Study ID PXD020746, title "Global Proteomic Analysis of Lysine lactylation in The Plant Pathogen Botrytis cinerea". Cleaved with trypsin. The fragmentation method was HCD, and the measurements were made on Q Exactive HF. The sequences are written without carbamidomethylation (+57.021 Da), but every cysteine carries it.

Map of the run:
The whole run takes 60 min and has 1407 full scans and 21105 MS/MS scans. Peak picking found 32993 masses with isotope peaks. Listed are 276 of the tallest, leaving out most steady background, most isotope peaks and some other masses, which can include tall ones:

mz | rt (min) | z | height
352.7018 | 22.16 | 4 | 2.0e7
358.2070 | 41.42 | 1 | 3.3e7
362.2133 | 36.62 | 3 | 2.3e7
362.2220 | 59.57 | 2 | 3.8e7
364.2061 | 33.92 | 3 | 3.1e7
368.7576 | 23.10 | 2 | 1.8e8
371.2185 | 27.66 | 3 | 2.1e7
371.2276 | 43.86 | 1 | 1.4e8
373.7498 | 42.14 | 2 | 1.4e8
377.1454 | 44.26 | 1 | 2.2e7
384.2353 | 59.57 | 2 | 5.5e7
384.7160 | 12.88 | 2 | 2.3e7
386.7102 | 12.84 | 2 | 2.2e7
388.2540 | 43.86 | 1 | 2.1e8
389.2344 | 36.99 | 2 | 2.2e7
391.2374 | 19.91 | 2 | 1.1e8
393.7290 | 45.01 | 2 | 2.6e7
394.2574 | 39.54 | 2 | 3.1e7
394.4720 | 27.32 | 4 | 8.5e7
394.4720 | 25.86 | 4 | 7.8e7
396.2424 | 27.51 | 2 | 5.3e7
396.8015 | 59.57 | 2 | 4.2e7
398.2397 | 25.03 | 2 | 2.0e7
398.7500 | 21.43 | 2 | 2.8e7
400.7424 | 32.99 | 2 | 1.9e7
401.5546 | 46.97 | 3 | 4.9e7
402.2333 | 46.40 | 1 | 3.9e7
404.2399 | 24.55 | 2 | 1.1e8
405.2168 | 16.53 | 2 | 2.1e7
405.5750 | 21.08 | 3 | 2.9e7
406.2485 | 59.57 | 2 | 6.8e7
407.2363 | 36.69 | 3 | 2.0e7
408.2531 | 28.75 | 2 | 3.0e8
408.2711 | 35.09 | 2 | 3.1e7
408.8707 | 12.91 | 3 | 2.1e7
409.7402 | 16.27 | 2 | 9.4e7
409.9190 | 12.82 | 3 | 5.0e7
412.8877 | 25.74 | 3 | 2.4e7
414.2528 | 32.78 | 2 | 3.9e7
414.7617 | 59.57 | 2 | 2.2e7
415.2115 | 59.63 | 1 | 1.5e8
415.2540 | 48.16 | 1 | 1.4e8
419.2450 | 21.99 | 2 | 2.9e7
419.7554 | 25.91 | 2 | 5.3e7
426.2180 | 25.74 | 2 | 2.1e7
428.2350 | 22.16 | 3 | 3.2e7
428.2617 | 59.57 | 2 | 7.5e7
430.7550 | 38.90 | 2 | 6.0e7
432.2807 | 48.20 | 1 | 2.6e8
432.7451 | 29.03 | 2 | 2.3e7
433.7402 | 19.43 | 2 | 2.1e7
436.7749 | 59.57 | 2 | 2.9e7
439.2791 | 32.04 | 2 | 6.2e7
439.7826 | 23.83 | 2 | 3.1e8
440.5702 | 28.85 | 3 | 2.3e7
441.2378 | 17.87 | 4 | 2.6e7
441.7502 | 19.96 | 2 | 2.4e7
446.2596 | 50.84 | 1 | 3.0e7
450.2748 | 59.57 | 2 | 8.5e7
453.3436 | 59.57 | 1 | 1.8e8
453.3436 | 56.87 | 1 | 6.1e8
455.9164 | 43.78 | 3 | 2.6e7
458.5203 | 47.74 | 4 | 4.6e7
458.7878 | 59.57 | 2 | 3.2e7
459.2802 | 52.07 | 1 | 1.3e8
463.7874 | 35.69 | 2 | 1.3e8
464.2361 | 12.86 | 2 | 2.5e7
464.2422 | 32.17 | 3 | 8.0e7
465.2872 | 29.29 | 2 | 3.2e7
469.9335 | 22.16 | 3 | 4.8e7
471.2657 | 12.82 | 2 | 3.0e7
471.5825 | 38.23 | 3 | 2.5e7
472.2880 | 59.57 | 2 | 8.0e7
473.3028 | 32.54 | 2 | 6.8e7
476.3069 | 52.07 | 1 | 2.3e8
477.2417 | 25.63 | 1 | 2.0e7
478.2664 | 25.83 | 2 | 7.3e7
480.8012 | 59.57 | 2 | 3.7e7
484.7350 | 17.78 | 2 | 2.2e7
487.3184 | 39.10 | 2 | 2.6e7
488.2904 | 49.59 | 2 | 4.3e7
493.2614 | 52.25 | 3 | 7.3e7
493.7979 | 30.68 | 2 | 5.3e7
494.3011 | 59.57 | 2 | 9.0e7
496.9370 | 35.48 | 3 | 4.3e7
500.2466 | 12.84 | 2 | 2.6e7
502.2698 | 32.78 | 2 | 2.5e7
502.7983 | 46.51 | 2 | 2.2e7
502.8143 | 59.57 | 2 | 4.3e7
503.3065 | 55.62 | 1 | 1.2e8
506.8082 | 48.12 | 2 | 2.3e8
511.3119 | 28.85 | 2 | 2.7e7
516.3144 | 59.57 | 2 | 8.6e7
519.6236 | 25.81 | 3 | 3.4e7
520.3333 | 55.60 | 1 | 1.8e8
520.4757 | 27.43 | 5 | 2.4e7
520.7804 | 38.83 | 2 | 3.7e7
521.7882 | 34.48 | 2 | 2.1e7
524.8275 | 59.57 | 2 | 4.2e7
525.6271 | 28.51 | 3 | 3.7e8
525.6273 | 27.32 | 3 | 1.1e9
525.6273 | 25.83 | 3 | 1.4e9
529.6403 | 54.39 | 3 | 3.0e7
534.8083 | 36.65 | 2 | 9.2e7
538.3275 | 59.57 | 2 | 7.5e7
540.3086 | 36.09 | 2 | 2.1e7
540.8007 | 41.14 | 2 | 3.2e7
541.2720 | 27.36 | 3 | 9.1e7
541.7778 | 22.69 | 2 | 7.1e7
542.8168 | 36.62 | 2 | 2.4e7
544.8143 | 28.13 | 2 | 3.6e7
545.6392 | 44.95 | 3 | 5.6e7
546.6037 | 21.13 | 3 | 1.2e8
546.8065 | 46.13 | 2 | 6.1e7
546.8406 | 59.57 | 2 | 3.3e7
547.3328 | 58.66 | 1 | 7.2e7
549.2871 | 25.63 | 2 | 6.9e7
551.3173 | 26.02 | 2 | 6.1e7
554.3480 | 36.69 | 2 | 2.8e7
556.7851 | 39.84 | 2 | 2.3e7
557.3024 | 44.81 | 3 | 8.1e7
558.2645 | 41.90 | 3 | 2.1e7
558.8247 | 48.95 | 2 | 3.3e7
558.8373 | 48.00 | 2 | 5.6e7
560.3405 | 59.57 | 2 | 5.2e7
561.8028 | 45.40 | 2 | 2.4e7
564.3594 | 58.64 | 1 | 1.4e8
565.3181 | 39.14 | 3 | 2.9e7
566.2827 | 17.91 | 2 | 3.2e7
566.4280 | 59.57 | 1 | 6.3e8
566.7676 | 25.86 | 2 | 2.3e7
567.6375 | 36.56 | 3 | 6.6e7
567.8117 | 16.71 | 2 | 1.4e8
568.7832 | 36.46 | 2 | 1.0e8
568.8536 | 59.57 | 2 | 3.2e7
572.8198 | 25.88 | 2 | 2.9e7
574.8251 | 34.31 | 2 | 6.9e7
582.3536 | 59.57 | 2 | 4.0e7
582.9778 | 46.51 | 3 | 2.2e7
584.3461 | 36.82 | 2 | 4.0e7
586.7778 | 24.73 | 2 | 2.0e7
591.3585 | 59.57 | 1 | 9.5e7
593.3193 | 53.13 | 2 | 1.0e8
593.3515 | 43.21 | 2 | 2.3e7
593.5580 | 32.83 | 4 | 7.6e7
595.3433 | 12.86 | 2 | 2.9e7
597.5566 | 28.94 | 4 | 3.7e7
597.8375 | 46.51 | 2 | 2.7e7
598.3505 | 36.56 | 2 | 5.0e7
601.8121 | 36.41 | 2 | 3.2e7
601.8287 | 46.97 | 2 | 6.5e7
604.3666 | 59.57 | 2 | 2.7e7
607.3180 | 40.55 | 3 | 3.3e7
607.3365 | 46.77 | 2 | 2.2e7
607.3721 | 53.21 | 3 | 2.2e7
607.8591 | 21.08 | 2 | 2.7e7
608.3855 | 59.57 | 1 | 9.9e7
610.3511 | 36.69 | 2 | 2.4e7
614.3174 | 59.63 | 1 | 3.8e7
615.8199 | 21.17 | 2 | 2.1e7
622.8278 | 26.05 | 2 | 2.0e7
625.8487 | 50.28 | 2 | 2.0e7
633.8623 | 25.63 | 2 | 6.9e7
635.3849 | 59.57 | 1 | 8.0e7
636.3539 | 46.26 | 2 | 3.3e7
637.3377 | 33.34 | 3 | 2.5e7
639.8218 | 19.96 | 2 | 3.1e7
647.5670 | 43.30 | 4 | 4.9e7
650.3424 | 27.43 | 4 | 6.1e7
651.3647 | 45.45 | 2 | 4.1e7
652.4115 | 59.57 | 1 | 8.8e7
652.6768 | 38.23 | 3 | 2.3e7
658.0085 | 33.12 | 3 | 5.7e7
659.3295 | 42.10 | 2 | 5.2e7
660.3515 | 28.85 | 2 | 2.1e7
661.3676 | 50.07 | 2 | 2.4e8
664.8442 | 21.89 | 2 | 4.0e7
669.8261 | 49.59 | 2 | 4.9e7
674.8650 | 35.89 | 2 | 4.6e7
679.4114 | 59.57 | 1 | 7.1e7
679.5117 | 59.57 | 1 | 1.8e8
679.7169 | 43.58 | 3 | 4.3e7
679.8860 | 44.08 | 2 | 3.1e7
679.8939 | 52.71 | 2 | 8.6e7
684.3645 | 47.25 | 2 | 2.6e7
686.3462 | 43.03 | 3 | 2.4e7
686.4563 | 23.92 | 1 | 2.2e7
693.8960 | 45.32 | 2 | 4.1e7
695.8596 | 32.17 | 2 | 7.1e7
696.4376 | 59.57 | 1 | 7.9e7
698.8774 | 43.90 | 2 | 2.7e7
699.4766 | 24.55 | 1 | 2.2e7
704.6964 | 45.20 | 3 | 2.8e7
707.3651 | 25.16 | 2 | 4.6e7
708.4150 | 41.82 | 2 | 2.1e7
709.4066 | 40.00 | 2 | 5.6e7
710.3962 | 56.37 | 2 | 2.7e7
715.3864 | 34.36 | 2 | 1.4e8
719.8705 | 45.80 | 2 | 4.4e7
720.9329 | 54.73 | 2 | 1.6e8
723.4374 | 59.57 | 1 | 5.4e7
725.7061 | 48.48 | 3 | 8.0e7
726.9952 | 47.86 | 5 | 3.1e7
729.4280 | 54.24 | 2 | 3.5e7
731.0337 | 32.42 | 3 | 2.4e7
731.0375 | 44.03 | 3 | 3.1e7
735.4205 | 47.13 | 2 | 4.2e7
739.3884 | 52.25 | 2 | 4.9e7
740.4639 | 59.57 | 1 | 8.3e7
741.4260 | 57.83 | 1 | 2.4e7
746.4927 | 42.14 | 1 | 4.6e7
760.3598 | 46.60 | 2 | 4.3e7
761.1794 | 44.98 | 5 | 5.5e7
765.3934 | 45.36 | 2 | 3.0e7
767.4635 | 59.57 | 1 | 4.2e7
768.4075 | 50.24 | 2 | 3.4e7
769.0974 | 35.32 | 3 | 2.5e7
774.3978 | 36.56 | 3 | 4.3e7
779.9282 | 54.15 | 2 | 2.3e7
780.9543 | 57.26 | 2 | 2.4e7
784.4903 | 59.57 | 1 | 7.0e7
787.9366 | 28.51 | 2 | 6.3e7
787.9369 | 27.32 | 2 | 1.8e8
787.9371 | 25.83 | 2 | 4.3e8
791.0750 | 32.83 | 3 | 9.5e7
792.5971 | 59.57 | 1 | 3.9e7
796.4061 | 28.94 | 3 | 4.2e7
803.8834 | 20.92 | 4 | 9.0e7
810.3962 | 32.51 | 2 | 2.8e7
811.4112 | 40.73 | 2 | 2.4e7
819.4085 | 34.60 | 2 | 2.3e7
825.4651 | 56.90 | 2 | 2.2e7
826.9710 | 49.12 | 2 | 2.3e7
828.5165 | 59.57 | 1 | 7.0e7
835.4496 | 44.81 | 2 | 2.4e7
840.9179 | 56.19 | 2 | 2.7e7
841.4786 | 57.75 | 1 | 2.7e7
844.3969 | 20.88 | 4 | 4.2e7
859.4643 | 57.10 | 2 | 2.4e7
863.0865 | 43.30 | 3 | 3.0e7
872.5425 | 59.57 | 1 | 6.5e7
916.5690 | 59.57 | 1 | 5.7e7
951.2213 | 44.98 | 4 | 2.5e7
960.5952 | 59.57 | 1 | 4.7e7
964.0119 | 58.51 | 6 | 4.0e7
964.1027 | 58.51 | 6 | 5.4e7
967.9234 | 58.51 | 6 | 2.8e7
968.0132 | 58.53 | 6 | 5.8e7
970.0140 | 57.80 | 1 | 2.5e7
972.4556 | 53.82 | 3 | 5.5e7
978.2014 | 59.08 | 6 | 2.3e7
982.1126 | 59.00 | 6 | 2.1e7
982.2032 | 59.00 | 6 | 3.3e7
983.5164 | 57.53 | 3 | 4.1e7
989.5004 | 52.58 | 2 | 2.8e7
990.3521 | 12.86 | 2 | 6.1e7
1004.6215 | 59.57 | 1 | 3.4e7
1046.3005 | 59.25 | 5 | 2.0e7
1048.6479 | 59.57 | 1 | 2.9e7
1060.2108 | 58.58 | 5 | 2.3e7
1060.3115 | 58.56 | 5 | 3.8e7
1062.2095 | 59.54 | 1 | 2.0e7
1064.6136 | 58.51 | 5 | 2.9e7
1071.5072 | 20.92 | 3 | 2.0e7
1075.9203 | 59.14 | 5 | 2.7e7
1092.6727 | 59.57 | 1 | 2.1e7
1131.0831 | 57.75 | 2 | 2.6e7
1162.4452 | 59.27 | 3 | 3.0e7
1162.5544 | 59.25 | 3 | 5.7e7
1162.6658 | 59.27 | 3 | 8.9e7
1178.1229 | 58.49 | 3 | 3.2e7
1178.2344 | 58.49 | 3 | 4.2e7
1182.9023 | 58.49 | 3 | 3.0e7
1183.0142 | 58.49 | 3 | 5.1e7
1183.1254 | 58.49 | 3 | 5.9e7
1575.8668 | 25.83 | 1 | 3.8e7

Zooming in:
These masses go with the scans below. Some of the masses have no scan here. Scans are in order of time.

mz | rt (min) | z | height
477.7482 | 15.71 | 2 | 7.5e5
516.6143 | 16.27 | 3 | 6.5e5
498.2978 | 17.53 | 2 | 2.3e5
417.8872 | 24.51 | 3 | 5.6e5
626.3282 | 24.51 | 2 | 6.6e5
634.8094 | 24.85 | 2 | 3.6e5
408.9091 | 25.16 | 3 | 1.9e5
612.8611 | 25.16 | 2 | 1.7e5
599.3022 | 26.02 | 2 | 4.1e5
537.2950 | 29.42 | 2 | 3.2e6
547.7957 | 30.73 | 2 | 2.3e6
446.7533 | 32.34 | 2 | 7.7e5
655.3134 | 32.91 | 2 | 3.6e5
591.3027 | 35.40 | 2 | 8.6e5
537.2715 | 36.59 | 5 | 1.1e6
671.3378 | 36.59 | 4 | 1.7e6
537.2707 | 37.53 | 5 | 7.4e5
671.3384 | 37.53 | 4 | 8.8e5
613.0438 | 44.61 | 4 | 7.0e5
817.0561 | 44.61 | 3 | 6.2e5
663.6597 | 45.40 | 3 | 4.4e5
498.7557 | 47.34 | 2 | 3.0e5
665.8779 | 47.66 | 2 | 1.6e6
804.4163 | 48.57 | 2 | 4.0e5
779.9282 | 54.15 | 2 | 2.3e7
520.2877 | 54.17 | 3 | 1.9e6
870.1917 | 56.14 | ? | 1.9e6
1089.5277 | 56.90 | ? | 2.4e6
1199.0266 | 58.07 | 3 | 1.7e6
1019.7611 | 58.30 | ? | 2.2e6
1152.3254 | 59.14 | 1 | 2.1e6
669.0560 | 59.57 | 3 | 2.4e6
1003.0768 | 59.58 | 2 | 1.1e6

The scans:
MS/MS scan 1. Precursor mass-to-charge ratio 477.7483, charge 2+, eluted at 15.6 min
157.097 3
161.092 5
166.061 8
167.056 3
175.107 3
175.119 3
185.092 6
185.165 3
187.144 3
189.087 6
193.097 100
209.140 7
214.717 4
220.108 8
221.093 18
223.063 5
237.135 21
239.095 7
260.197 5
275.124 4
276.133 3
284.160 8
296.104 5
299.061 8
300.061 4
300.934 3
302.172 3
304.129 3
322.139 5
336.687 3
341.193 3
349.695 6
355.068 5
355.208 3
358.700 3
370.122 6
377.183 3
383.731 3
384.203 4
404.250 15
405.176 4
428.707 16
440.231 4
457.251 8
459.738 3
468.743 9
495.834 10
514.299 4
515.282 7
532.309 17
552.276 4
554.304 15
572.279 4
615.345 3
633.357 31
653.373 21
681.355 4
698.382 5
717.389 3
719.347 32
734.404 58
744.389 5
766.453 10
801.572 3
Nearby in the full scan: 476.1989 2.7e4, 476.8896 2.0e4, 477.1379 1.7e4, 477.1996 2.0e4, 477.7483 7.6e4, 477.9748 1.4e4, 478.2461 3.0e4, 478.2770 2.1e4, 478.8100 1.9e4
Assignments: a2 193.097; b2 221.093; y2 260.197; b3-H2O 304.129; b3 322.139; y7-H2O^2 358.700; y4 404.250; b4-H2O 405.176; y8-H2O^2 440.231; parent-H2O^2 468.743; y5-H2O 514.299; y5-NH3 515.282; y5 532.309; y6-H2O 615.345; y6 633.357; y7 734.404
Suggested sequence: GYTTQGSLK 0.90

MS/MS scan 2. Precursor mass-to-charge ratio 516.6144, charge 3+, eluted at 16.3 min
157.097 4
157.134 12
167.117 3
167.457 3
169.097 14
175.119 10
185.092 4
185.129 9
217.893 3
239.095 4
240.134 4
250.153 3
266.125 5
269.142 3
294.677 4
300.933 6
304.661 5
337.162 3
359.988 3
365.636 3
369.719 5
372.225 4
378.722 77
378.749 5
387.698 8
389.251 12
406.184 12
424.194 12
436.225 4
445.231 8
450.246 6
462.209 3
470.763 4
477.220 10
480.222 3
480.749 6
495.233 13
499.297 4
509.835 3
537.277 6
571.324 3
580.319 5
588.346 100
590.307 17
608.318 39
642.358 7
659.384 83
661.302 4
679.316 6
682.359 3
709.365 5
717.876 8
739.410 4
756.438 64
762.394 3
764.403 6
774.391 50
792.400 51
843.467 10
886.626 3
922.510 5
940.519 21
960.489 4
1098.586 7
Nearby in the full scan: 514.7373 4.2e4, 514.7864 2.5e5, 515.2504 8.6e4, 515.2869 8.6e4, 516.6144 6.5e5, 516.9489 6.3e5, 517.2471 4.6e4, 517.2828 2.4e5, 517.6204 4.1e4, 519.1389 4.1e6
Assignments: int(PS-CO) 157.097; a2 157.134; b2-H2O 167.117; int(AP) 169.097; y1 175.119; int(PS) 185.092; b2 185.129; int(PAA) 240.134; int(GAH) 266.125; b6^2 269.142; y4^2 294.677; b7^2 304.661; int(AGAH) 337.162; y2-NH3 372.225; y6^2 378.722; b9-H2O^2 387.698; y2 389.251; b10-H2O^2 436.225; b10^2 445.231; b5 450.246; y8^2 470.763; b11^2 480.749; y3-H2O 499.297; b6 537.277; y4-NH3 571.324; a7 580.319; y4 588.346; b7-H2O 590.307; b7 608.318; y5-NH3 642.358; y5 659.384; y13^2 682.359; y14-NH3^2 709.365; y14^2 717.876; y6-NH3 739.410; y6 756.438; a9 764.403; b9-H2O 774.391; b9 792.400; y7 843.467; y8-H2O 922.510; y8 940.519; b11 960.489; y10 1098.586
Suggested sequence: IAGAHSAPSPAAQK[hydroxyisobutyryl]R 0.90

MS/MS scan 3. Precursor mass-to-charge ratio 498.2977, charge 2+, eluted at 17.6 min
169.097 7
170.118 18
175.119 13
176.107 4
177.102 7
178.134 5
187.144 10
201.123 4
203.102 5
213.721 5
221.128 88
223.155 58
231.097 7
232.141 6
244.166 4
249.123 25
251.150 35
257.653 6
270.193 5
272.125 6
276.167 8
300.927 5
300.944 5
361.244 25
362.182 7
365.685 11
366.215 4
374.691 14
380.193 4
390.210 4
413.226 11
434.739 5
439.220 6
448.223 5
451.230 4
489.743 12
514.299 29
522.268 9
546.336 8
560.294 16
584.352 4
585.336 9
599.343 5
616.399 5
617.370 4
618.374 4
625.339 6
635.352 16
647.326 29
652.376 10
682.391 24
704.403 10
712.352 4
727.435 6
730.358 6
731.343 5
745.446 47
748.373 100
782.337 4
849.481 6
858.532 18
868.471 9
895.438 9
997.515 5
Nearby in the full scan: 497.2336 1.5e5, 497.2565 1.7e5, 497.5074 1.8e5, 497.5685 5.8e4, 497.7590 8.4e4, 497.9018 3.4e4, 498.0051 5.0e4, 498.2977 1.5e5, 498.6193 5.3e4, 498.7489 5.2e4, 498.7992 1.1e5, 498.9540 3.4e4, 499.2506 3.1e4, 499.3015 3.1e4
Assignments: a2 223.155; b2 251.150; int(EAA) 272.125; y2 361.244; b3-H2O 362.182; b3 380.193; b4 451.230; b5 522.268; y5 616.399; b6 635.352; y6-H2O 727.435; y6 745.446; b7 849.481; y7 858.532
Suggested sequence: HIEAAIK[hydroxyisobutyryl]K 0.90

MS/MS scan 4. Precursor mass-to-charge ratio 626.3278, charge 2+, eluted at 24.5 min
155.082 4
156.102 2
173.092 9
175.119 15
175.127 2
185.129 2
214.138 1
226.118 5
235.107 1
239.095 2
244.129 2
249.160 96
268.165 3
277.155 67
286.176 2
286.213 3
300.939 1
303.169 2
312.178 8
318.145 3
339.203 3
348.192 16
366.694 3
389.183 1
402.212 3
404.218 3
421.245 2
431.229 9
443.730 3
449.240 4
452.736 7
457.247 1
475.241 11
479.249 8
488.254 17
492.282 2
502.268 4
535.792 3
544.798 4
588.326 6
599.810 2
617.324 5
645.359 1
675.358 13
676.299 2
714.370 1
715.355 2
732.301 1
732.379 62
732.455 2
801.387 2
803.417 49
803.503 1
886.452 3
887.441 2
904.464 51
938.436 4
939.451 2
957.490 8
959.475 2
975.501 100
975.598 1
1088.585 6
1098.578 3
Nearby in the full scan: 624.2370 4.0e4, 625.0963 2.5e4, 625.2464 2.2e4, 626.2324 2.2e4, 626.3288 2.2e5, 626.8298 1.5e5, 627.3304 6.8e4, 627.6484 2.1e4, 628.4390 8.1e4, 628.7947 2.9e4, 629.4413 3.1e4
Assignments: int(AT-H2O) 155.082; int(AT) 173.092; y1 175.119; int(LA) 185.129; int(ATA-H2O) 226.118; int(ATA) 244.129; a2 249.160; int(LAT-H2O) 268.165; b2 277.155; int(LAT) 286.176; y2 312.178; b3 348.192; y6^2 366.694; y7^2 402.212; a4 421.245; b4-H2O 431.229; y8-H2O^2 443.730; b4 449.240; y8^2 452.736; y3 475.241; y9-H2O^2 479.249; y9^2 488.254; b5-H2O 502.268; y10-H2O^2 535.792; y10^2 544.798; y4 588.326; parent-H2O^2 617.324; y5 675.358; y6-H2O 714.370; y6-NH3 715.355; y6 732.379; y7 803.417; y8-H2O 886.452; y8-NH3 887.441; y8 904.464; y9-H2O 957.490; y9 975.501; y10 1088.585
Suggested sequence: YLATAGSIYHR 0.99

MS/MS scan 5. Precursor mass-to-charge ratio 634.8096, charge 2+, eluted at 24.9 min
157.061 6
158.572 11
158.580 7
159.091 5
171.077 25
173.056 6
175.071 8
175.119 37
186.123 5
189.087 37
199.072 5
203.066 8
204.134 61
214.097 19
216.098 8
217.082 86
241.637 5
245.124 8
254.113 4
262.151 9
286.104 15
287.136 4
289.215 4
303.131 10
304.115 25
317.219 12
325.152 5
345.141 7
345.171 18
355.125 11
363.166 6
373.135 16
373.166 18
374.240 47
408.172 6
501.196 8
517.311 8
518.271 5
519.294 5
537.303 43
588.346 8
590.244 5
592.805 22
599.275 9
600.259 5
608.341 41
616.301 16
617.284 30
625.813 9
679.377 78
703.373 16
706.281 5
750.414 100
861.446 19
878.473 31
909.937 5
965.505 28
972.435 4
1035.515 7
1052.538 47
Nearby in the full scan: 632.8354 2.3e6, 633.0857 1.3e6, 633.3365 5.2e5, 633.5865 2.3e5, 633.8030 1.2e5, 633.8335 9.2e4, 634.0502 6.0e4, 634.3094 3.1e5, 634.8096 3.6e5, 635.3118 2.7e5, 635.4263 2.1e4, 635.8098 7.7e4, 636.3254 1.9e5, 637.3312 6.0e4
Assignments: int(SS-H2O) 157.061; int(SS) 175.071; y2-H2O 186.123; a2 189.087; b2-H2O 199.072; int(DS) 203.066; y2 204.134; int(SQ) 216.098; b2 217.082; b3-H2O 286.104; int(SQA) 287.136; int(SSQ) 303.131; b3 304.115; y3 317.219; int(AAYG) 363.166; b4-H2O 373.135; y4 374.240; b5-H2O 501.196; y5 537.303; b6 590.244; y6 608.341; y7 679.377; y8 750.414; y9-NH3 861.446; y9 878.473; y10 965.505; y11-NH3 1035.515; y11 1052.538
Suggested sequence: TDSSQAAAYGIGK 0.99

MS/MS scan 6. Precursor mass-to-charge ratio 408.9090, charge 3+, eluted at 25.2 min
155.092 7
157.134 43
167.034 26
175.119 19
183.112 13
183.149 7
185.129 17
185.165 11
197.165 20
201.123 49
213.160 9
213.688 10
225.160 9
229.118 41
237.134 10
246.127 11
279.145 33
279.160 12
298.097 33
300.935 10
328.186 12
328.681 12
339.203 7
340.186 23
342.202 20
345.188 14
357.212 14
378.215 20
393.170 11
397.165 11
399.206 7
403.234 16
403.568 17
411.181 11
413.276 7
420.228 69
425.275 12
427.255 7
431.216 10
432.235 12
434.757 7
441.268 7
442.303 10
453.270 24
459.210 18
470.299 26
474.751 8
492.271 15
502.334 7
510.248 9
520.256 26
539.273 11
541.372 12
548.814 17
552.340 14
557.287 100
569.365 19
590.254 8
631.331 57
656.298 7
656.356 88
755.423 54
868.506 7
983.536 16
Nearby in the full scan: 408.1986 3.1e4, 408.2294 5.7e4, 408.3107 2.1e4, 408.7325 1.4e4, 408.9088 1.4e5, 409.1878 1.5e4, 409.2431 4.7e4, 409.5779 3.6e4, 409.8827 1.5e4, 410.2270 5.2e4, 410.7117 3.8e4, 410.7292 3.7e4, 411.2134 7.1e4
Assignments: int(IV-CO) 185.165; int(LD-CO) 201.123; int(IV) 213.160; b2-NH3 225.160; int(LD) 229.118; int(VH) 237.134; y4^2 279.145; int(HC) 298.097; int(DIV) 328.186; y5^2 328.681; b3-H2O 339.203; b3-NH3 340.186; int(LDI) 342.202; b3 357.212; y6^2 378.215; int(VHC) 397.165; parent-NH3^3 403.234; parent-NH3^3 iso1 403.568; int(HCL) 411.181; y3 420.228; int(DIVV) 427.255; y7^2 434.757; int(LDIV) 441.268; a4 442.303; b4-NH3 453.270; b4 470.299; b8-NH3^2 474.751; y8^2 492.271; int(VHCL) 510.248; y4-H2O 539.273; a5 541.372; y9^2 548.814; b5-NH3 552.340; y4 557.287; b5 569.365; y5 656.356; y6 755.423; y7 868.506; y8 983.536
Suggested sequence: KLDIVVHCLK 0.99

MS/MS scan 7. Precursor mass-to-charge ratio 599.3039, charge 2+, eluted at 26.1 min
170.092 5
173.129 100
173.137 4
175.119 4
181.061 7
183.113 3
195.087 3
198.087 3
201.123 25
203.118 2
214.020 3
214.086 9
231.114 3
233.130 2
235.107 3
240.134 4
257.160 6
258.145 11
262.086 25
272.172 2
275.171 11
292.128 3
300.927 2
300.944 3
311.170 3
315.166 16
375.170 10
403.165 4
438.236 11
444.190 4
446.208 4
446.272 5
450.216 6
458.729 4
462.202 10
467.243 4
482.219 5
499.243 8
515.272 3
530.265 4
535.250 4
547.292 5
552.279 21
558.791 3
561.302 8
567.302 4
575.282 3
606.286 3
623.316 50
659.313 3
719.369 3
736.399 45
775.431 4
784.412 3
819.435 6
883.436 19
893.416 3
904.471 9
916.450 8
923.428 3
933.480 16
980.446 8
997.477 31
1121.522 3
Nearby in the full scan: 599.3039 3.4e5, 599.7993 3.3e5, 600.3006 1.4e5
Assignments: a2 173.129; b2-H2O 183.113; b2 201.123; y2-H2O 257.160; y2-NH3 258.145; int(NM[Oxidation]) 262.086; y2 275.171; int(YQ) 292.128; b3 315.166; int(LNM[Oxidation]) 375.170; y3 438.236; b4-H2O 444.190; int(NM[Oxidation]LA) 446.208; b4 462.202; y8-CH4SO^2 467.243; y8^2 499.243; y4-NH3 535.250; a5 547.292; y4 552.279; parent-CH4SO^2 567.302; b5 575.282; y5-NH3 606.286; y5 623.316; y6-NH3 719.369; y6 736.399; y7-CH4SO 819.435; y7 883.436; b8 923.428; y8-CH4SO 933.480; y8-NH3 980.446; y8 997.477
Suggested sequence: SLNM[Oxidation]LANYQK 0.90

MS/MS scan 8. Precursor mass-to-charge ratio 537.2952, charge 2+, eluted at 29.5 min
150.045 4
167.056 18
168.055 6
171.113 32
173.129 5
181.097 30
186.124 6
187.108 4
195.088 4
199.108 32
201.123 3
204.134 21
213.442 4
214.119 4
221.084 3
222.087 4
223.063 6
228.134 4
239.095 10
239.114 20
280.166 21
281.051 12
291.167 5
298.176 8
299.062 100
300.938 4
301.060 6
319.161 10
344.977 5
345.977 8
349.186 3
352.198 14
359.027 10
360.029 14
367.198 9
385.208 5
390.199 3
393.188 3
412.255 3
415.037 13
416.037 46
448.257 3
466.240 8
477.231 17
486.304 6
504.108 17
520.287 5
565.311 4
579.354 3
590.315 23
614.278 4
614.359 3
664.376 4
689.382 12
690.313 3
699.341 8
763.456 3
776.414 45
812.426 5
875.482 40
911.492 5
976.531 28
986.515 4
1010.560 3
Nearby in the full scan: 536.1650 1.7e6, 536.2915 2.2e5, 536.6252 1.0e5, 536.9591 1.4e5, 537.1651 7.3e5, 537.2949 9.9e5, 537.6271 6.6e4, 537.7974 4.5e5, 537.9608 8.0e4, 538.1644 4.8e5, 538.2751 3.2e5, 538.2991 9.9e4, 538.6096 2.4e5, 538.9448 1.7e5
Assignments: a2 171.113; int(TV-CO) 173.129; b2-H2O 181.097; y2-H2O 186.124; y2-NH3 187.108; b2 199.108; int(TV) 201.123; y2 204.134; b3-H2O 280.166; b3 298.176; y3 319.161; b4-H2O 367.198; b4 385.208; y4 390.199; y5 477.231; b6-H2O 579.354; y6 590.315; y7 689.382; y8 776.414; y9 875.482; y10 976.531
Suggested sequence: PTVSVLSADGK 0.99

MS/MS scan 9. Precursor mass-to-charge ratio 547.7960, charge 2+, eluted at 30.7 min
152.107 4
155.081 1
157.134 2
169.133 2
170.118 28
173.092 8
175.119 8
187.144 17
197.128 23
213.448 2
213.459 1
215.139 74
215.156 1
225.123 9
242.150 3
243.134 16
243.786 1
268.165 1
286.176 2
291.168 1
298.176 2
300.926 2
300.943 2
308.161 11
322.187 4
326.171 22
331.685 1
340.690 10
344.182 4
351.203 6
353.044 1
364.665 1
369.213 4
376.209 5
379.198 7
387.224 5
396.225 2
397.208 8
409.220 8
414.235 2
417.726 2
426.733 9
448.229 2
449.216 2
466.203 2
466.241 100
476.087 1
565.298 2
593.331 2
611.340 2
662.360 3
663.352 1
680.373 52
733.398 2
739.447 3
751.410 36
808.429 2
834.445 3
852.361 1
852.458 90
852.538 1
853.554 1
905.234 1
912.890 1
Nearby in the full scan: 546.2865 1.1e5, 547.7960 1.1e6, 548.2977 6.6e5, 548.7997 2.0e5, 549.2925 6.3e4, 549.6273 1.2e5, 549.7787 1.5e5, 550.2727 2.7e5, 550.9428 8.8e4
Assignments: int(TA-H2O) 155.081; int(TA) 173.092; y1 175.119; a2 215.139; b2-H2O 225.123; b2 243.134; int(AK[hydroxyisobutyryl]) 286.176; y2 322.187; b3-H2O 326.171; y5-H2O^2 331.685; y5^2 340.690; b3 344.182; int(TAK[hydroxyisobutyryl]-H2O) 369.213; y6^2 376.209; int(TAK[hydroxyisobutyryl]) 387.224; b4-H2O 397.208; y3 409.220; y7-H2O^2 417.726; y7^2 426.733; y4-H2O 448.229; y4-NH3 449.216; y4 466.241; b5-H2O 611.340; y5-H2O 662.360; y5-NH3 663.352; y5 680.373; y6-H2O 733.398; y6 751.410; y7-H2O 834.445; y7 852.458
Suggested sequence: EITAK[hydroxyisobutyryl]GSFR 0.90

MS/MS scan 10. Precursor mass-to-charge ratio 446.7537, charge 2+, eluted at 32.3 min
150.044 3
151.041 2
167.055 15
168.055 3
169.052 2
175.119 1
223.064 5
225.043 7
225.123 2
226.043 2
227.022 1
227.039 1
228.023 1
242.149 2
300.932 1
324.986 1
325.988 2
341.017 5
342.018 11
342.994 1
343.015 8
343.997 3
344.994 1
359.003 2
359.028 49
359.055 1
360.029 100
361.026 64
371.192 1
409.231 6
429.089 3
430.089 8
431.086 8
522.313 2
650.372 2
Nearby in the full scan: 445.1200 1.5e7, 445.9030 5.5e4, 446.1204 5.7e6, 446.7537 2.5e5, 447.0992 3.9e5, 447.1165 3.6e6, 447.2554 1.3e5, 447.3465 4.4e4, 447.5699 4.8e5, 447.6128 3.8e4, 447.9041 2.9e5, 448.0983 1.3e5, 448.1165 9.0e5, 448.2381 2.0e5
Assignments: y1 175.119; b2-H2O 225.123; b3 371.192; y3 409.231; y4 522.313; y5 650.372
Suggested sequence: [Acetyl]-SLQIPHR 0.90

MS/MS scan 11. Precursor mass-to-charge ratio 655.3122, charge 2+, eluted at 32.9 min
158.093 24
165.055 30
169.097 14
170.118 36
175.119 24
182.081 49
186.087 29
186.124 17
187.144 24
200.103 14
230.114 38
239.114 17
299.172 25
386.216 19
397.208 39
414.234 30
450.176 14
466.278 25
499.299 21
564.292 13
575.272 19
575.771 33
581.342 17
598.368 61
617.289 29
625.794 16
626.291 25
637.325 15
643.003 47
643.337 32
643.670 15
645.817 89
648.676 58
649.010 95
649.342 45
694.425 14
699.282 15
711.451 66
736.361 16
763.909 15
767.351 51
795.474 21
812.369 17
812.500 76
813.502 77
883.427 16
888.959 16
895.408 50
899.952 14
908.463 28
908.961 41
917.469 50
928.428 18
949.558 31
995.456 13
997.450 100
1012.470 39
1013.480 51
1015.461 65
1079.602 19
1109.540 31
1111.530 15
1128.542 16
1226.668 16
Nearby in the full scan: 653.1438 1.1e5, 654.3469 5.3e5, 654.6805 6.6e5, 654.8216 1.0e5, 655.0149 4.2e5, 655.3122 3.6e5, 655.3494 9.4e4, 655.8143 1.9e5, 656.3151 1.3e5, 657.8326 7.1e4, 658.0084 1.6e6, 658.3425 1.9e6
Assignments: a2 158.093; y1 182.081; b2 186.087; b3 299.172; b6 564.292; b10 928.428; b11-H2O 997.450; b11 1015.461; b12 1128.542
Suggested sequence: NAIGAHGGSYSIY 0.99

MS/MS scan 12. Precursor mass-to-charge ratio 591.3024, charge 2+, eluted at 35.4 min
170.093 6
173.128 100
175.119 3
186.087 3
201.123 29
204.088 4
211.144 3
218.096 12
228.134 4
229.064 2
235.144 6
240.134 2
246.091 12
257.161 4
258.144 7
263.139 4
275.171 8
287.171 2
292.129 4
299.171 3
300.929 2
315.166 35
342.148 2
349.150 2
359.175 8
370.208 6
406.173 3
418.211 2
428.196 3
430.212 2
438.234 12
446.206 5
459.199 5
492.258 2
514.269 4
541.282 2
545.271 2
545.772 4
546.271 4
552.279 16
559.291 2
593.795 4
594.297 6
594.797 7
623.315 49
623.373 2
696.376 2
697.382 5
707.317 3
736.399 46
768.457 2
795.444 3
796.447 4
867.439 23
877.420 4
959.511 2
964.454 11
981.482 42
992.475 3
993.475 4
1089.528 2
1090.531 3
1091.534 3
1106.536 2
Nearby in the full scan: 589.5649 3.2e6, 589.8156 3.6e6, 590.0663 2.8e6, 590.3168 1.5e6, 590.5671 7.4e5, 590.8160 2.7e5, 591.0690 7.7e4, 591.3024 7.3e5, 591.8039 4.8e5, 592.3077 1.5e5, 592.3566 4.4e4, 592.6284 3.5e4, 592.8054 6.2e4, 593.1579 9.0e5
Against scan 7, this peptide measures about 16.00 Da lighter. Recurring here: that scan's b2, b3, y2, y3, y4, y5 and y6. Shifted by that mass: scan 7's b4 to 446.206, b5 to 559.291, y7 to 867.439, y8 to 981.482.
Assignments: a2 173.128; int(AN) 186.087; b2 201.123; int(NM-CO) 218.096; int(LN) 228.134; int(NM) 246.091; y2-H2O 257.161; y2-NH3 258.144; y2 275.171; a3 287.171; int(YQ) 292.129; int(LAN) 299.171; b3 315.166; int(ANY) 349.150; int(LNM) 359.175; int(NYQ) 406.173; a4 418.211; b4-H2O 428.196; int(NMLA) 430.212; y3 438.234; b4 446.206; b5-H2O 541.282; y4 552.279; b5 559.291; y5 623.315; y6 736.399; y7 867.439; y8-NH3 964.454; y8 981.482
Suggested sequence: SLNMLANYQK 0.99

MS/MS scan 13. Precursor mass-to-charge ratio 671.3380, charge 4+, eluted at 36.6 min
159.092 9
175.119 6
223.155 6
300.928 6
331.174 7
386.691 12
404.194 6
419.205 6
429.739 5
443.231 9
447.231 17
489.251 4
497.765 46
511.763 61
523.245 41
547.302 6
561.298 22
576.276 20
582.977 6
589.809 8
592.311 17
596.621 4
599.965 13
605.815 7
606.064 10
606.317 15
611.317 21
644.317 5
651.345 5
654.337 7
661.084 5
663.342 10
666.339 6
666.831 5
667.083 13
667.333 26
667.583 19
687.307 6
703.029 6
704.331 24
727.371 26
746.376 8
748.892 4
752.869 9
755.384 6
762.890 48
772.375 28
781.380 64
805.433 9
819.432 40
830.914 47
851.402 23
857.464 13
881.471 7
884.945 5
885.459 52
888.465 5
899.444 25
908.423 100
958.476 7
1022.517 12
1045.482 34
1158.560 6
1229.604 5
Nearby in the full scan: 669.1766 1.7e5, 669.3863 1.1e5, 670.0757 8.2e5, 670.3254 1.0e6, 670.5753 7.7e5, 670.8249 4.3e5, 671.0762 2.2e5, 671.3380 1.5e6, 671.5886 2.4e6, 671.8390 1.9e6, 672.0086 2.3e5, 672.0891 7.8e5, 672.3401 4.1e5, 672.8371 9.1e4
Assignments: y1 175.119; b6^2 386.691; int(GFQA) 404.194; b3 419.205; b7^2 443.231; y4 447.231; b8^2 511.763; y9^2 523.245; b9^2 561.298; y5 576.276; b10^2 589.809; b15^3 592.311; y16^3 599.965; y21^4 605.815; y21^4 iso1 606.064; y21^4 iso2 606.317; b16^3 611.317; b5 644.317; b11-H2O^2 654.337; b11^2 663.342; parent-H2O^4 666.831; parent-NH3^4 667.083; parent-NH3^4 iso1 667.333; parent-NH3^4 iso2 667.583; y6-NH3 687.307; b18^3 703.029; y6 704.331; b12^2 727.371; y13^2 752.869; y20^3 755.384; b13^2 762.890; b6 772.375; y14^2 781.380; b14^2 819.432; y15^2 830.914; y7 851.402; a7 857.464; b7 885.459; y16^2 899.444; y8 908.423; b8 1022.517; y9 1045.482; y10 1158.560; y11 1229.604
Suggested sequence: FDRPQQLHVGFQALHGFQESQGR 0.99

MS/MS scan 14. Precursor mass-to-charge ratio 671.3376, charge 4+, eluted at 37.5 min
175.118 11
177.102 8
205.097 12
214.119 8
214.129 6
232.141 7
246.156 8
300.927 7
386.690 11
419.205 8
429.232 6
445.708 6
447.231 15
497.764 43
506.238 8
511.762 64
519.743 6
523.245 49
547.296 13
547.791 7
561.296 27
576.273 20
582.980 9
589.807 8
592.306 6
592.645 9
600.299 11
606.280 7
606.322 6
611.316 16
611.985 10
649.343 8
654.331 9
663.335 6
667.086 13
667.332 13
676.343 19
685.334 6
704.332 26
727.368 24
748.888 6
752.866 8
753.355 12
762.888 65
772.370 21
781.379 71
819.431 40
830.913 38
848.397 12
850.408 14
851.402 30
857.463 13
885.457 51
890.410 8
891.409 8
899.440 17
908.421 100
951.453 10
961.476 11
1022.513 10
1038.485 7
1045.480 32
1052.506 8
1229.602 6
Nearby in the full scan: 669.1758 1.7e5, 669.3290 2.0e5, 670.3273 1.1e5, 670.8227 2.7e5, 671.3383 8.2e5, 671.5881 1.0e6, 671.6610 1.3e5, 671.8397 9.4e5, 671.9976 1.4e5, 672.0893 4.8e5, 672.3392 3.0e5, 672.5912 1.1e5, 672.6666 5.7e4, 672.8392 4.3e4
The same precursor as scan 13. Recurring here: that scan's y8, y9, y9^2, y11, y13^2, y14^2, y15^2 and y16^2.
Assignments: y1 175.118; int(GF-CO) 177.102; int(GF) 205.097; y2-H2O 214.129; y2 232.141; b6^2 386.690; b3 419.205; y8-H2O^2 445.708; y4 447.231; b8^2 511.762; y9^2 523.245; b9^2 561.296; y5 576.273; b10^2 589.807; b15^3 592.306; b15^3 iso1 592.645; b16^3 611.316; b11-H2O^2 654.331; b11^2 663.335; parent-NH3^4 667.086; parent-NH3^4 iso1 667.332; y6 704.332; b12^2 727.368; y13^2 752.866; b13^2 762.888; b6 772.370; y14^2 781.379; b14^2 819.431; y15^2 830.913; y7 851.402; a7 857.463; b7 885.457; y8-H2O 890.410; y8-H2O iso1 891.409; y16^2 899.440; y8 908.421; b8 1022.513; y9 1045.480; y11 1229.602
Suggested sequence: FDRPQQLHVGFQALHGFQESQGR 0.99
Another precursor seems to contribute: KPGECIYITTSSGIMEAR, 3+, precursor 671.66. Ions: y2 246.156; y4 506.238; y6 676.343; b6 685.334; b7 848.397; y8 850.408; y9 951.453; b8 961.476; y10 1052.506

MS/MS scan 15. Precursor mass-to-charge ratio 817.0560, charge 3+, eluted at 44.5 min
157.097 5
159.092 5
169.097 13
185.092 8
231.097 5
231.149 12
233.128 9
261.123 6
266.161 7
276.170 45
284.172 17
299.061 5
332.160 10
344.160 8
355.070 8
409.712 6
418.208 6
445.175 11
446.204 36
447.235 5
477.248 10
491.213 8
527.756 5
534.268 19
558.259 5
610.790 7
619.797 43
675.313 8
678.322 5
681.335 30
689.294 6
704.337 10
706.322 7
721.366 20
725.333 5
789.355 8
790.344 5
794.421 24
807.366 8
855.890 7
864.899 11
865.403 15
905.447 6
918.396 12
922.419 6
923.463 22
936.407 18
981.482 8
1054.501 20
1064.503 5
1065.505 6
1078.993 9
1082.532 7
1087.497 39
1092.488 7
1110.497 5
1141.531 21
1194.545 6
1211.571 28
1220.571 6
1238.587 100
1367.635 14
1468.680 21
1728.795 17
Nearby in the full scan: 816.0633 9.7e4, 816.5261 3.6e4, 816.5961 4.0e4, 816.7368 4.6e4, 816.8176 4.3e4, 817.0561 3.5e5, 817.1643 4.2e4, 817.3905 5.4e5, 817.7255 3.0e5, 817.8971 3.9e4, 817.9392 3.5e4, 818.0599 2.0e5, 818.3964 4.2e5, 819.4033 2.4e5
Assignments: int(PS-CO) 157.097; int(PA) 169.097; int(PS) 185.092; int(TE) 231.097; int(PY-CO) 233.128; int(PY) 261.123; y2-H2O 266.161; b2 276.170; y2 284.172; int(PAY) 332.160; b7^2 409.712; int(EPSM) 445.175; int(PAYN) 446.204; y3 447.235; int(PYTE) 491.213; y8^2 527.756; y4 534.268; int(PSMEI) 558.259; y10-H2O^2 610.790; y10^2 619.797; y11-H2O^2 675.313; y5 681.335; b6-NH3 704.337; int(PAYNPY) 706.322; b6 721.366; y18^3 725.333; y6 794.421; y13-H2O^2 807.366; y14-H2O^2 855.890; y14^2 864.899; y14^2 iso1 865.403; y7-H2O 905.447; y7 923.463; b8 981.482; y8 1054.501; b9-NH3 1065.505; y18-NH3^2 1078.993; b9 1082.532; y18^2 1087.497; y9 1141.531; b10-NH3 1194.545; b10 1211.571; y10-H2O 1220.571; y10 1238.587; y11 1367.635; y12 1468.680; y14 1728.795
Suggested sequence: FKPAYNPYTEPSMEIFSYHK 0.99

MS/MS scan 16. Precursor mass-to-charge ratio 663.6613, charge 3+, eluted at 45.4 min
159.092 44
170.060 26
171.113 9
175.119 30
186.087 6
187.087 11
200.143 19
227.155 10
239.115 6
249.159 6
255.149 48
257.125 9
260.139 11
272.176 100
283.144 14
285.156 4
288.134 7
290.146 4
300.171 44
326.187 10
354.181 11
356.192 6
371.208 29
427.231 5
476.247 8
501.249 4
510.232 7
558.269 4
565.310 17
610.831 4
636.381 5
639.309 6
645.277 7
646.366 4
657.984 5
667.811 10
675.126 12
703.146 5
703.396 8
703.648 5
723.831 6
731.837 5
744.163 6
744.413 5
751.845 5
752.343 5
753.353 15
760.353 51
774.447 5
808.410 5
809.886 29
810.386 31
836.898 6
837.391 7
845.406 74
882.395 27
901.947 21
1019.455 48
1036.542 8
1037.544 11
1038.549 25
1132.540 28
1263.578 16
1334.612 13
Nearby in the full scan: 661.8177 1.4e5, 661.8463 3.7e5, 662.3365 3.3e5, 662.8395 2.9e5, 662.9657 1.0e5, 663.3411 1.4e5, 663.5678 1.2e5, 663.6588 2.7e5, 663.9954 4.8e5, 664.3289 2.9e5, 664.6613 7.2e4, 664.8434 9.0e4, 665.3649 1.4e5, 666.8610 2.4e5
Assignments: W immonium 159.092; int(AV) 171.113; y1 175.119; int(GQ) 186.087; int(GQA) 257.125; a2 272.176; int(VGQ) 285.156; y2 290.146; b2 300.171; int(AVGQ) 356.192; b3 371.208; y4 476.247; y8^2 510.232; y5 639.309; parent-NH3^3 657.984; y11^2 667.811; y12^2 731.837; y13-NH3^2 751.845; y13-NH3^2 iso1 752.343; y6 753.353; y13^2 760.353; y14^2 809.886; y14^2 iso1 810.386; y15-NH3^2 836.898; y15^2 845.406; y7 882.395; y16^2 901.947; y8 1019.455; y9 1132.540; y10 1263.578; y11 1334.612
Suggested sequence: WLAVGQAMLHENYSVDR 0.99

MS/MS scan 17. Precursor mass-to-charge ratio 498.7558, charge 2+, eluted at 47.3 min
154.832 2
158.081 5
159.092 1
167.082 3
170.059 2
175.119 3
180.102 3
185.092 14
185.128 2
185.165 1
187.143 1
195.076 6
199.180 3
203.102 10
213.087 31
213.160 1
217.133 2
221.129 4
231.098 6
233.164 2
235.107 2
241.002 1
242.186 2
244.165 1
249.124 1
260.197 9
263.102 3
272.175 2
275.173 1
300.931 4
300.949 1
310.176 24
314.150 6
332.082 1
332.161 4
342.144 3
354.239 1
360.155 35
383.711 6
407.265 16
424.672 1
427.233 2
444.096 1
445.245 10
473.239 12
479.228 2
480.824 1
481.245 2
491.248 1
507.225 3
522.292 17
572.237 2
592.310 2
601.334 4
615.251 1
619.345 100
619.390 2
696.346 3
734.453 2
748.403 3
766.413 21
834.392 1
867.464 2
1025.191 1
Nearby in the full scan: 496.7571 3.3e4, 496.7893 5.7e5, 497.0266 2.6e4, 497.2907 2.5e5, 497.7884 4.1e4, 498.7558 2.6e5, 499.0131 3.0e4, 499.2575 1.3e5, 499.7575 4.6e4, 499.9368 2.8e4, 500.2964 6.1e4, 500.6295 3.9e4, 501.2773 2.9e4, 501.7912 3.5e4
Assignments: a2 203.102; b2-H2O 213.087; int(TF-CO) 221.129; b2 231.098; int(DF-CO) 235.107; y2-H2O 242.186; int(TF) 249.124; y2 260.197; int(DF) 263.102; y5^2 310.176; b3-H2O 360.155; y6^2 383.711; y3 407.265; int(PDFI) 473.239; int(FPDF) 507.225; y4 522.292; b5-H2O 572.237; y5-H2O 601.334; y5 619.345; y6-H2O 748.403; y6 766.413; y7 867.464
Suggested sequence: ETFPDFIK 0.95

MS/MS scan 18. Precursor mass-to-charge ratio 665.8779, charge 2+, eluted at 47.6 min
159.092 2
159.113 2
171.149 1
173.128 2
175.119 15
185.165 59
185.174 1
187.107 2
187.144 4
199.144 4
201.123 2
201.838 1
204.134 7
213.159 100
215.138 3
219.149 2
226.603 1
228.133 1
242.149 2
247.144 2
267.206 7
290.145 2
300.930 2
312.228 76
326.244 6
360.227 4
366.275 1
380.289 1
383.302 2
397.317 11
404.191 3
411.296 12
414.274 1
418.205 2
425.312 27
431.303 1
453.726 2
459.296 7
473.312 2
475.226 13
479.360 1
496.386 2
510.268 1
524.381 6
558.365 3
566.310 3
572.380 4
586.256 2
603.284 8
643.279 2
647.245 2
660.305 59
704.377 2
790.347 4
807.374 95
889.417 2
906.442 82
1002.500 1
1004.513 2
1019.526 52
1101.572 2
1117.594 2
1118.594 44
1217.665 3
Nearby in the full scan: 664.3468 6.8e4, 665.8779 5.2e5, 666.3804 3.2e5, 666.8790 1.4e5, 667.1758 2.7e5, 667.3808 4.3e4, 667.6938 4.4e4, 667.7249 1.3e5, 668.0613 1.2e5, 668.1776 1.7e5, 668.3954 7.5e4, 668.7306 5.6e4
Assignments: int(VV-CO) 171.149; y1 175.119; a2 185.165; int(VV) 199.144; b2 213.159; int(VF-CO) 219.149; int(VF) 247.144; y2 290.145; b3 312.228; int(IVF) 360.227; a4 397.317; y7^2 404.191; int(VVIV) 411.296; y3 418.205; b4 425.312; y8^2 453.726; int(VIVF) 459.296; y4 475.226; a5 496.386; y9^2 510.268; b5 524.381; y5-NH3 586.256; y5 603.284; y6-NH3 643.279; y6 660.305; y7-NH3 790.347; y7 807.374; y8-NH3 889.417; y8 906.442; y9-NH3 1002.500; y9 1019.526; y10-NH3 1101.572; y10 1118.594; y11 1217.665
Suggested sequence: IVVIVFGQGQDR 0.99

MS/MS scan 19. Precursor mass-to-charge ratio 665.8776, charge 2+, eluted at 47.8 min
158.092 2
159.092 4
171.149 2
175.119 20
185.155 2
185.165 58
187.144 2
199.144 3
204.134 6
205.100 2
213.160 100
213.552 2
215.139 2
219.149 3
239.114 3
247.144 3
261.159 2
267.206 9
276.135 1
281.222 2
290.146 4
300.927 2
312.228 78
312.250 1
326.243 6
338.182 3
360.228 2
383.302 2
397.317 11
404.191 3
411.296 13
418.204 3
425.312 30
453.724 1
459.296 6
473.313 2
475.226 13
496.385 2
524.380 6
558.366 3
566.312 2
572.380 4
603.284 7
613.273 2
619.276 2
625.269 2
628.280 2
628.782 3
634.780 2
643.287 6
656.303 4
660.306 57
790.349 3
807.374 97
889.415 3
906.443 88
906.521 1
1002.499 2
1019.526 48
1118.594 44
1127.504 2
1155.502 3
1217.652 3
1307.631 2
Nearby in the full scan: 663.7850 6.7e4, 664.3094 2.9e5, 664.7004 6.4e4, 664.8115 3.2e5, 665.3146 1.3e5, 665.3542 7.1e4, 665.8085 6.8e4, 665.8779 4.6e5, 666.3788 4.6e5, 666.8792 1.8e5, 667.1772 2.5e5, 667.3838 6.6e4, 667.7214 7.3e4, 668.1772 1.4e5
Same precursor as scan 18 and at about the same time. Recurring here: scan 18's y6, y7, y7^2, y8, y8^2, y9, y10 and y11.
Assignments: y1-NH3 158.092; int(VV-CO) 171.149; y1 175.119; a2 185.165; int(VV) 199.144; b2 213.160; int(VF-CO) 219.149; int(VF) 247.144; y2 290.146; b3 312.228; int(IVF) 360.228; a4 397.317; y7^2 404.191; int(VVIV) 411.296; y3 418.204; b4 425.312; y8^2 453.724; int(VIVF) 459.296; y4 475.226; a5 496.385; b5 524.380; y5 603.284; y6 660.306; y7-NH3 790.349; y7 807.374; y8-NH3 889.415; y8 906.443; y9-NH3 1002.499; y9 1019.526; y10 1118.594; y11 1217.652
Suggested sequence: IVVIVFGQGQDR 0.99

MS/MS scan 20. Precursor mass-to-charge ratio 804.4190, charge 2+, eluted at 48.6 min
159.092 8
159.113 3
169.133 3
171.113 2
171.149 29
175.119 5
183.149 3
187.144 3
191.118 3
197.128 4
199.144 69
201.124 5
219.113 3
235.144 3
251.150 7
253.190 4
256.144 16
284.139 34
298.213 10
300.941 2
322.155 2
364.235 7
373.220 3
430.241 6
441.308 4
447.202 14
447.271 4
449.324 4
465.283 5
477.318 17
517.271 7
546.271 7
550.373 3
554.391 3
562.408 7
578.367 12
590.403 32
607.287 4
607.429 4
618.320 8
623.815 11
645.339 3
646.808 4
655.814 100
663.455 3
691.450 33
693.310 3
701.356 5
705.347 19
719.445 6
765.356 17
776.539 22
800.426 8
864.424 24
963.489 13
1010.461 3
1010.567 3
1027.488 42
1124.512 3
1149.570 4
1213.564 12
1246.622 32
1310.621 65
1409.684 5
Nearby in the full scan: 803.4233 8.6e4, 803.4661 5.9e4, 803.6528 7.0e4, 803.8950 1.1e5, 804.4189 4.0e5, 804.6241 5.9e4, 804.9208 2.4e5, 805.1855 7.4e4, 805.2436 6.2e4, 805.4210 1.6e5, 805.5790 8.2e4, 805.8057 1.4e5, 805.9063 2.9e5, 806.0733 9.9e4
Assignments: W immonium 159.092; int(VP-CO) 169.133; a2 171.149; y1 175.119; int(VP) 197.128; b2 199.144; int(PW-CO) 256.144; int(PW) 284.139; b3 298.213; y3 373.220; y4 430.241; int(PWY) 447.202; y5 517.271; int(VPWY) 546.271; y10^2 607.287; y6 618.320; y11-CH4SO^2 623.815; y11-H2O^2 646.808; y11^2 655.814; int(PWYVM[Oxidation]) 693.310; y7-CH4SO 701.356; y12^2 705.347; y7 765.356; y8-CH4SO 800.426; y8 864.424; y9-CH4SO 963.489; y9-NH3 1010.461; y9 1027.488; y10-CH4SO 1149.570; y10 1213.564; y11-CH4SO 1246.622; y11 1310.621; y12 1409.684
Suggested sequence: VVVPWYVM[Oxidation]TSGPTR 0.99

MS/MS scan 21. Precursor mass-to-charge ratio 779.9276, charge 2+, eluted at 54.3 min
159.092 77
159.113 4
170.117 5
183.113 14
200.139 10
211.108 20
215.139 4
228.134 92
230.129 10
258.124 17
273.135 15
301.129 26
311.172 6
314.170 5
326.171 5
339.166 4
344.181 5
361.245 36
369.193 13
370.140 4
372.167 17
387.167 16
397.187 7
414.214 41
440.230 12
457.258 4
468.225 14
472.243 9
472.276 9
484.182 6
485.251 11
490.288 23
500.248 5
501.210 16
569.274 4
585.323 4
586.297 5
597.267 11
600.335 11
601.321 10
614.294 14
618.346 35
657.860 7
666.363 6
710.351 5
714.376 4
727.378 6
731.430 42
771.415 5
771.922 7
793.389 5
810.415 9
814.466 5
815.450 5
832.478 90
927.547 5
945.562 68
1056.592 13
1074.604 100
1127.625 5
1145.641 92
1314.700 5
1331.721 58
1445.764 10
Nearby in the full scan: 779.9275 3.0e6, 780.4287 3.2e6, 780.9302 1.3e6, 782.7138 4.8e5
Assignments: W immonium 159.092; a2 200.139; b2-NH3 211.108; int(LT) 215.139; b2 228.134; int(WA-CO) 230.129; int(WA) 258.124; int(NW-CO) 273.135; int(NW) 301.129; int(AEL) 314.170; int(EK[hydroxyisobutyryl]-H2O) 326.171; int(EK[hydroxyisobutyryl]) 344.181; y2 361.245; int(NWA) 372.167; int(WAE) 387.167; b3-NH3 397.187; b3 414.214; a4 457.258; b4-NH3 468.225; int(QEK[hydroxyisobutyryl]) 472.243; y3-H2O 472.276; b4 485.251; y3 490.288; int(WAEL) 500.248; int(NWAE) 501.210; int(LQEK[hydroxyisobutyryl]) 585.323; a5 586.297; b5-NH3 597.267; y4-H2O 600.335; y4-NH3 601.321; b5 614.294; y4 618.346; y10^2 666.363; b6-NH3 710.351; y11-H2O^2 714.376; b6 727.378; y5 731.430; parent-NH3^2 771.415; parent-NH3^2 iso1 771.922; b7-H2O 810.415; y6-H2O 814.466; y6-NH3 815.450; y6 832.478; y7-H2O 927.547; y7 945.562; y8-H2O 1056.592; y8 1074.604; y9-H2O 1127.625; y9 1145.641; y10-NH3 1314.700; y10 1331.721; y11 1445.764
Suggested sequence: INWAELTLQEK[hydroxyisobutyryl]K 0.85 / INWAELTLQEKK[hydroxyisobutyryl] 0.05
Localization is not certain.

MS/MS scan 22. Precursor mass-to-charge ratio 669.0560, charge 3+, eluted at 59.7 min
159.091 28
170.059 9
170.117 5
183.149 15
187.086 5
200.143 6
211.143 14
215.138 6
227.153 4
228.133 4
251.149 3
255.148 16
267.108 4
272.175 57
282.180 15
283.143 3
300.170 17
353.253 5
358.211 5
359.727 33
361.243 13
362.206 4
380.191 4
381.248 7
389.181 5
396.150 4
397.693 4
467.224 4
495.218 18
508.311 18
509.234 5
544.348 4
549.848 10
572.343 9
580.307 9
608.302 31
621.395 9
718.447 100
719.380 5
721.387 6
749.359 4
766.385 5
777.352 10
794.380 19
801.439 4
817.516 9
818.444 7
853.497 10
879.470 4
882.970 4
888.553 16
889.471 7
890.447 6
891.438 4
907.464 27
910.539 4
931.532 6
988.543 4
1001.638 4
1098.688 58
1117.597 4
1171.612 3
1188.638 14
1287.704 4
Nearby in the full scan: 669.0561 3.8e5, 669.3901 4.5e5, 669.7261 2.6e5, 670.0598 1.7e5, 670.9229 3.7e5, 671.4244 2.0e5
Assignments: W immonium 159.091; int(IP-CO) 183.149; int(IP) 211.143; int(HI) 251.149; int(EH) 267.108; a2 272.175; int(PLA) 282.180; b2 300.170; int(PLF) 358.211; y5^2 359.727; y2 361.243; int(FK[hydroxyisobutyryl]) 362.206; int(EHI) 380.191; int(PLAV) 381.248; int(EEH) 396.150; b6^2 397.693; int(VEEH) 495.218; y3 508.311; int(EEHI) 509.234; y9^2 549.848; int(PLFK[hydroxyisobutyryl]) 572.343; y4 621.395; y5 718.447; a6 766.385; b6 794.380; y6 817.516; y14^2 853.497; a7 879.470; y7 888.553; b7 907.464; y8 1001.638; y9 1098.688; b9 1117.597; b10 1188.638; b11 1287.704
Suggested sequence: WIVEEHIPLAVPLFK[hydroxyisobutyryl]K 0.90

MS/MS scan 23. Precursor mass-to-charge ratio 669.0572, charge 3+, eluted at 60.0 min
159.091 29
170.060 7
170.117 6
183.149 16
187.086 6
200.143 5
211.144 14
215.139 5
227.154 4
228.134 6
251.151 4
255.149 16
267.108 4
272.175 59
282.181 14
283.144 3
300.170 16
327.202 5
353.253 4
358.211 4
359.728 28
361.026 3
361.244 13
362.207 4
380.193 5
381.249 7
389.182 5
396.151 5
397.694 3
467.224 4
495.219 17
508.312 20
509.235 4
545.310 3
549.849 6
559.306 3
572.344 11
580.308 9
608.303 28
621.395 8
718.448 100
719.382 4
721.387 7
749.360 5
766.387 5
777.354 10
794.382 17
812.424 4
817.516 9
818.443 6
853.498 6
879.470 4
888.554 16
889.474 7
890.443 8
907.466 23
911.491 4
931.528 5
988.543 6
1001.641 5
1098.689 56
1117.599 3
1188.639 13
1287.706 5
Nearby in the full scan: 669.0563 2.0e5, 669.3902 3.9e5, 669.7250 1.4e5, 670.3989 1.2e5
The same precursor as scan 22 and at about the same time. Shared peaks include scan 22's y5, y5^2, y6, y7, y8, y9, y9^2 and y14^2.
Assignments: W immonium 159.091; int(IP-CO) 183.149; int(IP) 211.144; int(HI) 251.151; int(EH) 267.108; a2 272.175; int(PLA) 282.181; b2 300.170; int(PLF) 358.211; y5^2 359.728; y2 361.244; int(FK[hydroxyisobutyryl]) 362.207; int(EHI) 380.193; int(PLAV) 381.249; int(EEH) 396.151; b6^2 397.694; int(VEEH) 495.219; y3 508.312; int(EEHI) 509.235; y9^2 549.849; b9^2 559.306; int(PLFK[hydroxyisobutyryl]) 572.344; y4 621.395; y5 718.448; a6 766.387; b6 794.382; y6 817.516; y14^2 853.498; a7 879.470; y7 888.554; b7 907.466; y8 1001.641; y9 1098.689; b9 1117.599; b10 1188.639; b11 1287.706
Suggested sequence: WIVEEHIPLAVPLFK[hydroxyisobutyryl]K 0.90

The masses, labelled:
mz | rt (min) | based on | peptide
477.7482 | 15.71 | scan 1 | GYTTQGSLK
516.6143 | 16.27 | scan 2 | IAGAHSAPSPAAQK[hydroxyisobutyryl]R
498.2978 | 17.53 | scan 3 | HIEAAIK[hydroxyisobutyryl]K
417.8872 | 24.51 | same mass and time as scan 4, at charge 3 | YLATAGSIYHR
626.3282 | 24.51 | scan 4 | YLATAGSIYHR
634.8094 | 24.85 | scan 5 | TDSSQAAAYGIGK
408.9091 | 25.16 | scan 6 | KLDIVVHCLK
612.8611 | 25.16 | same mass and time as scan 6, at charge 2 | KLDIVVHCLK
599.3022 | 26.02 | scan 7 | SLNM[Oxidation]LANYQK
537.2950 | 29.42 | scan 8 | PTVSVLSADGK
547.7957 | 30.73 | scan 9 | EITAK[hydroxyisobutyryl]GSFR
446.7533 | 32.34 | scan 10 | [Acetyl]-SLQIPHR
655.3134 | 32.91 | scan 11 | NAIGAHGGSYSIY
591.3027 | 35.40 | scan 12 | SLNMLANYQK
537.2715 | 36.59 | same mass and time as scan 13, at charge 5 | FDRPQQLHVGFQALHGFQESQGR
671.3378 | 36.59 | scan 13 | FDRPQQLHVGFQALHGFQESQGR
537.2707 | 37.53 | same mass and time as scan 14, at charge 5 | FDRPQQLHVGFQALHGFQESQGR
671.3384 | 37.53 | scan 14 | FDRPQQLHVGFQALHGFQESQGR
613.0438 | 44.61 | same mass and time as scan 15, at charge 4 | FKPAYNPYTEPSMEIFSYHK
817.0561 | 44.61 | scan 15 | FKPAYNPYTEPSMEIFSYHK
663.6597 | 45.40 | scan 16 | WLAVGQAMLHENYSVDR
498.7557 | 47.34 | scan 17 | ETFPDFIK
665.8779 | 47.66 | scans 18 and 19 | IVVIVFGQGQDR
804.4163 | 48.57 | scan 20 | VVVPWYVM[Oxidation]TSGPTR
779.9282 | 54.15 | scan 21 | INWAELTLQEK[hydroxyisobutyryl]K (site uncertain)
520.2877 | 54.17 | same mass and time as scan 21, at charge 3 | INWAELTLQEK[hydroxyisobutyryl]K (site uncertain)
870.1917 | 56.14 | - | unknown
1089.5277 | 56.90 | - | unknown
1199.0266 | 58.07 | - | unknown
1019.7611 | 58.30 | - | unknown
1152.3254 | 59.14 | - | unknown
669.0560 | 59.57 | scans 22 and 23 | WIVEEHIPLAVPLFK[hydroxyisobutyryl]K
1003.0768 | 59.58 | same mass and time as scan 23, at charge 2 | WIVEEHIPLAVPLFK[hydroxyisobutyryl]K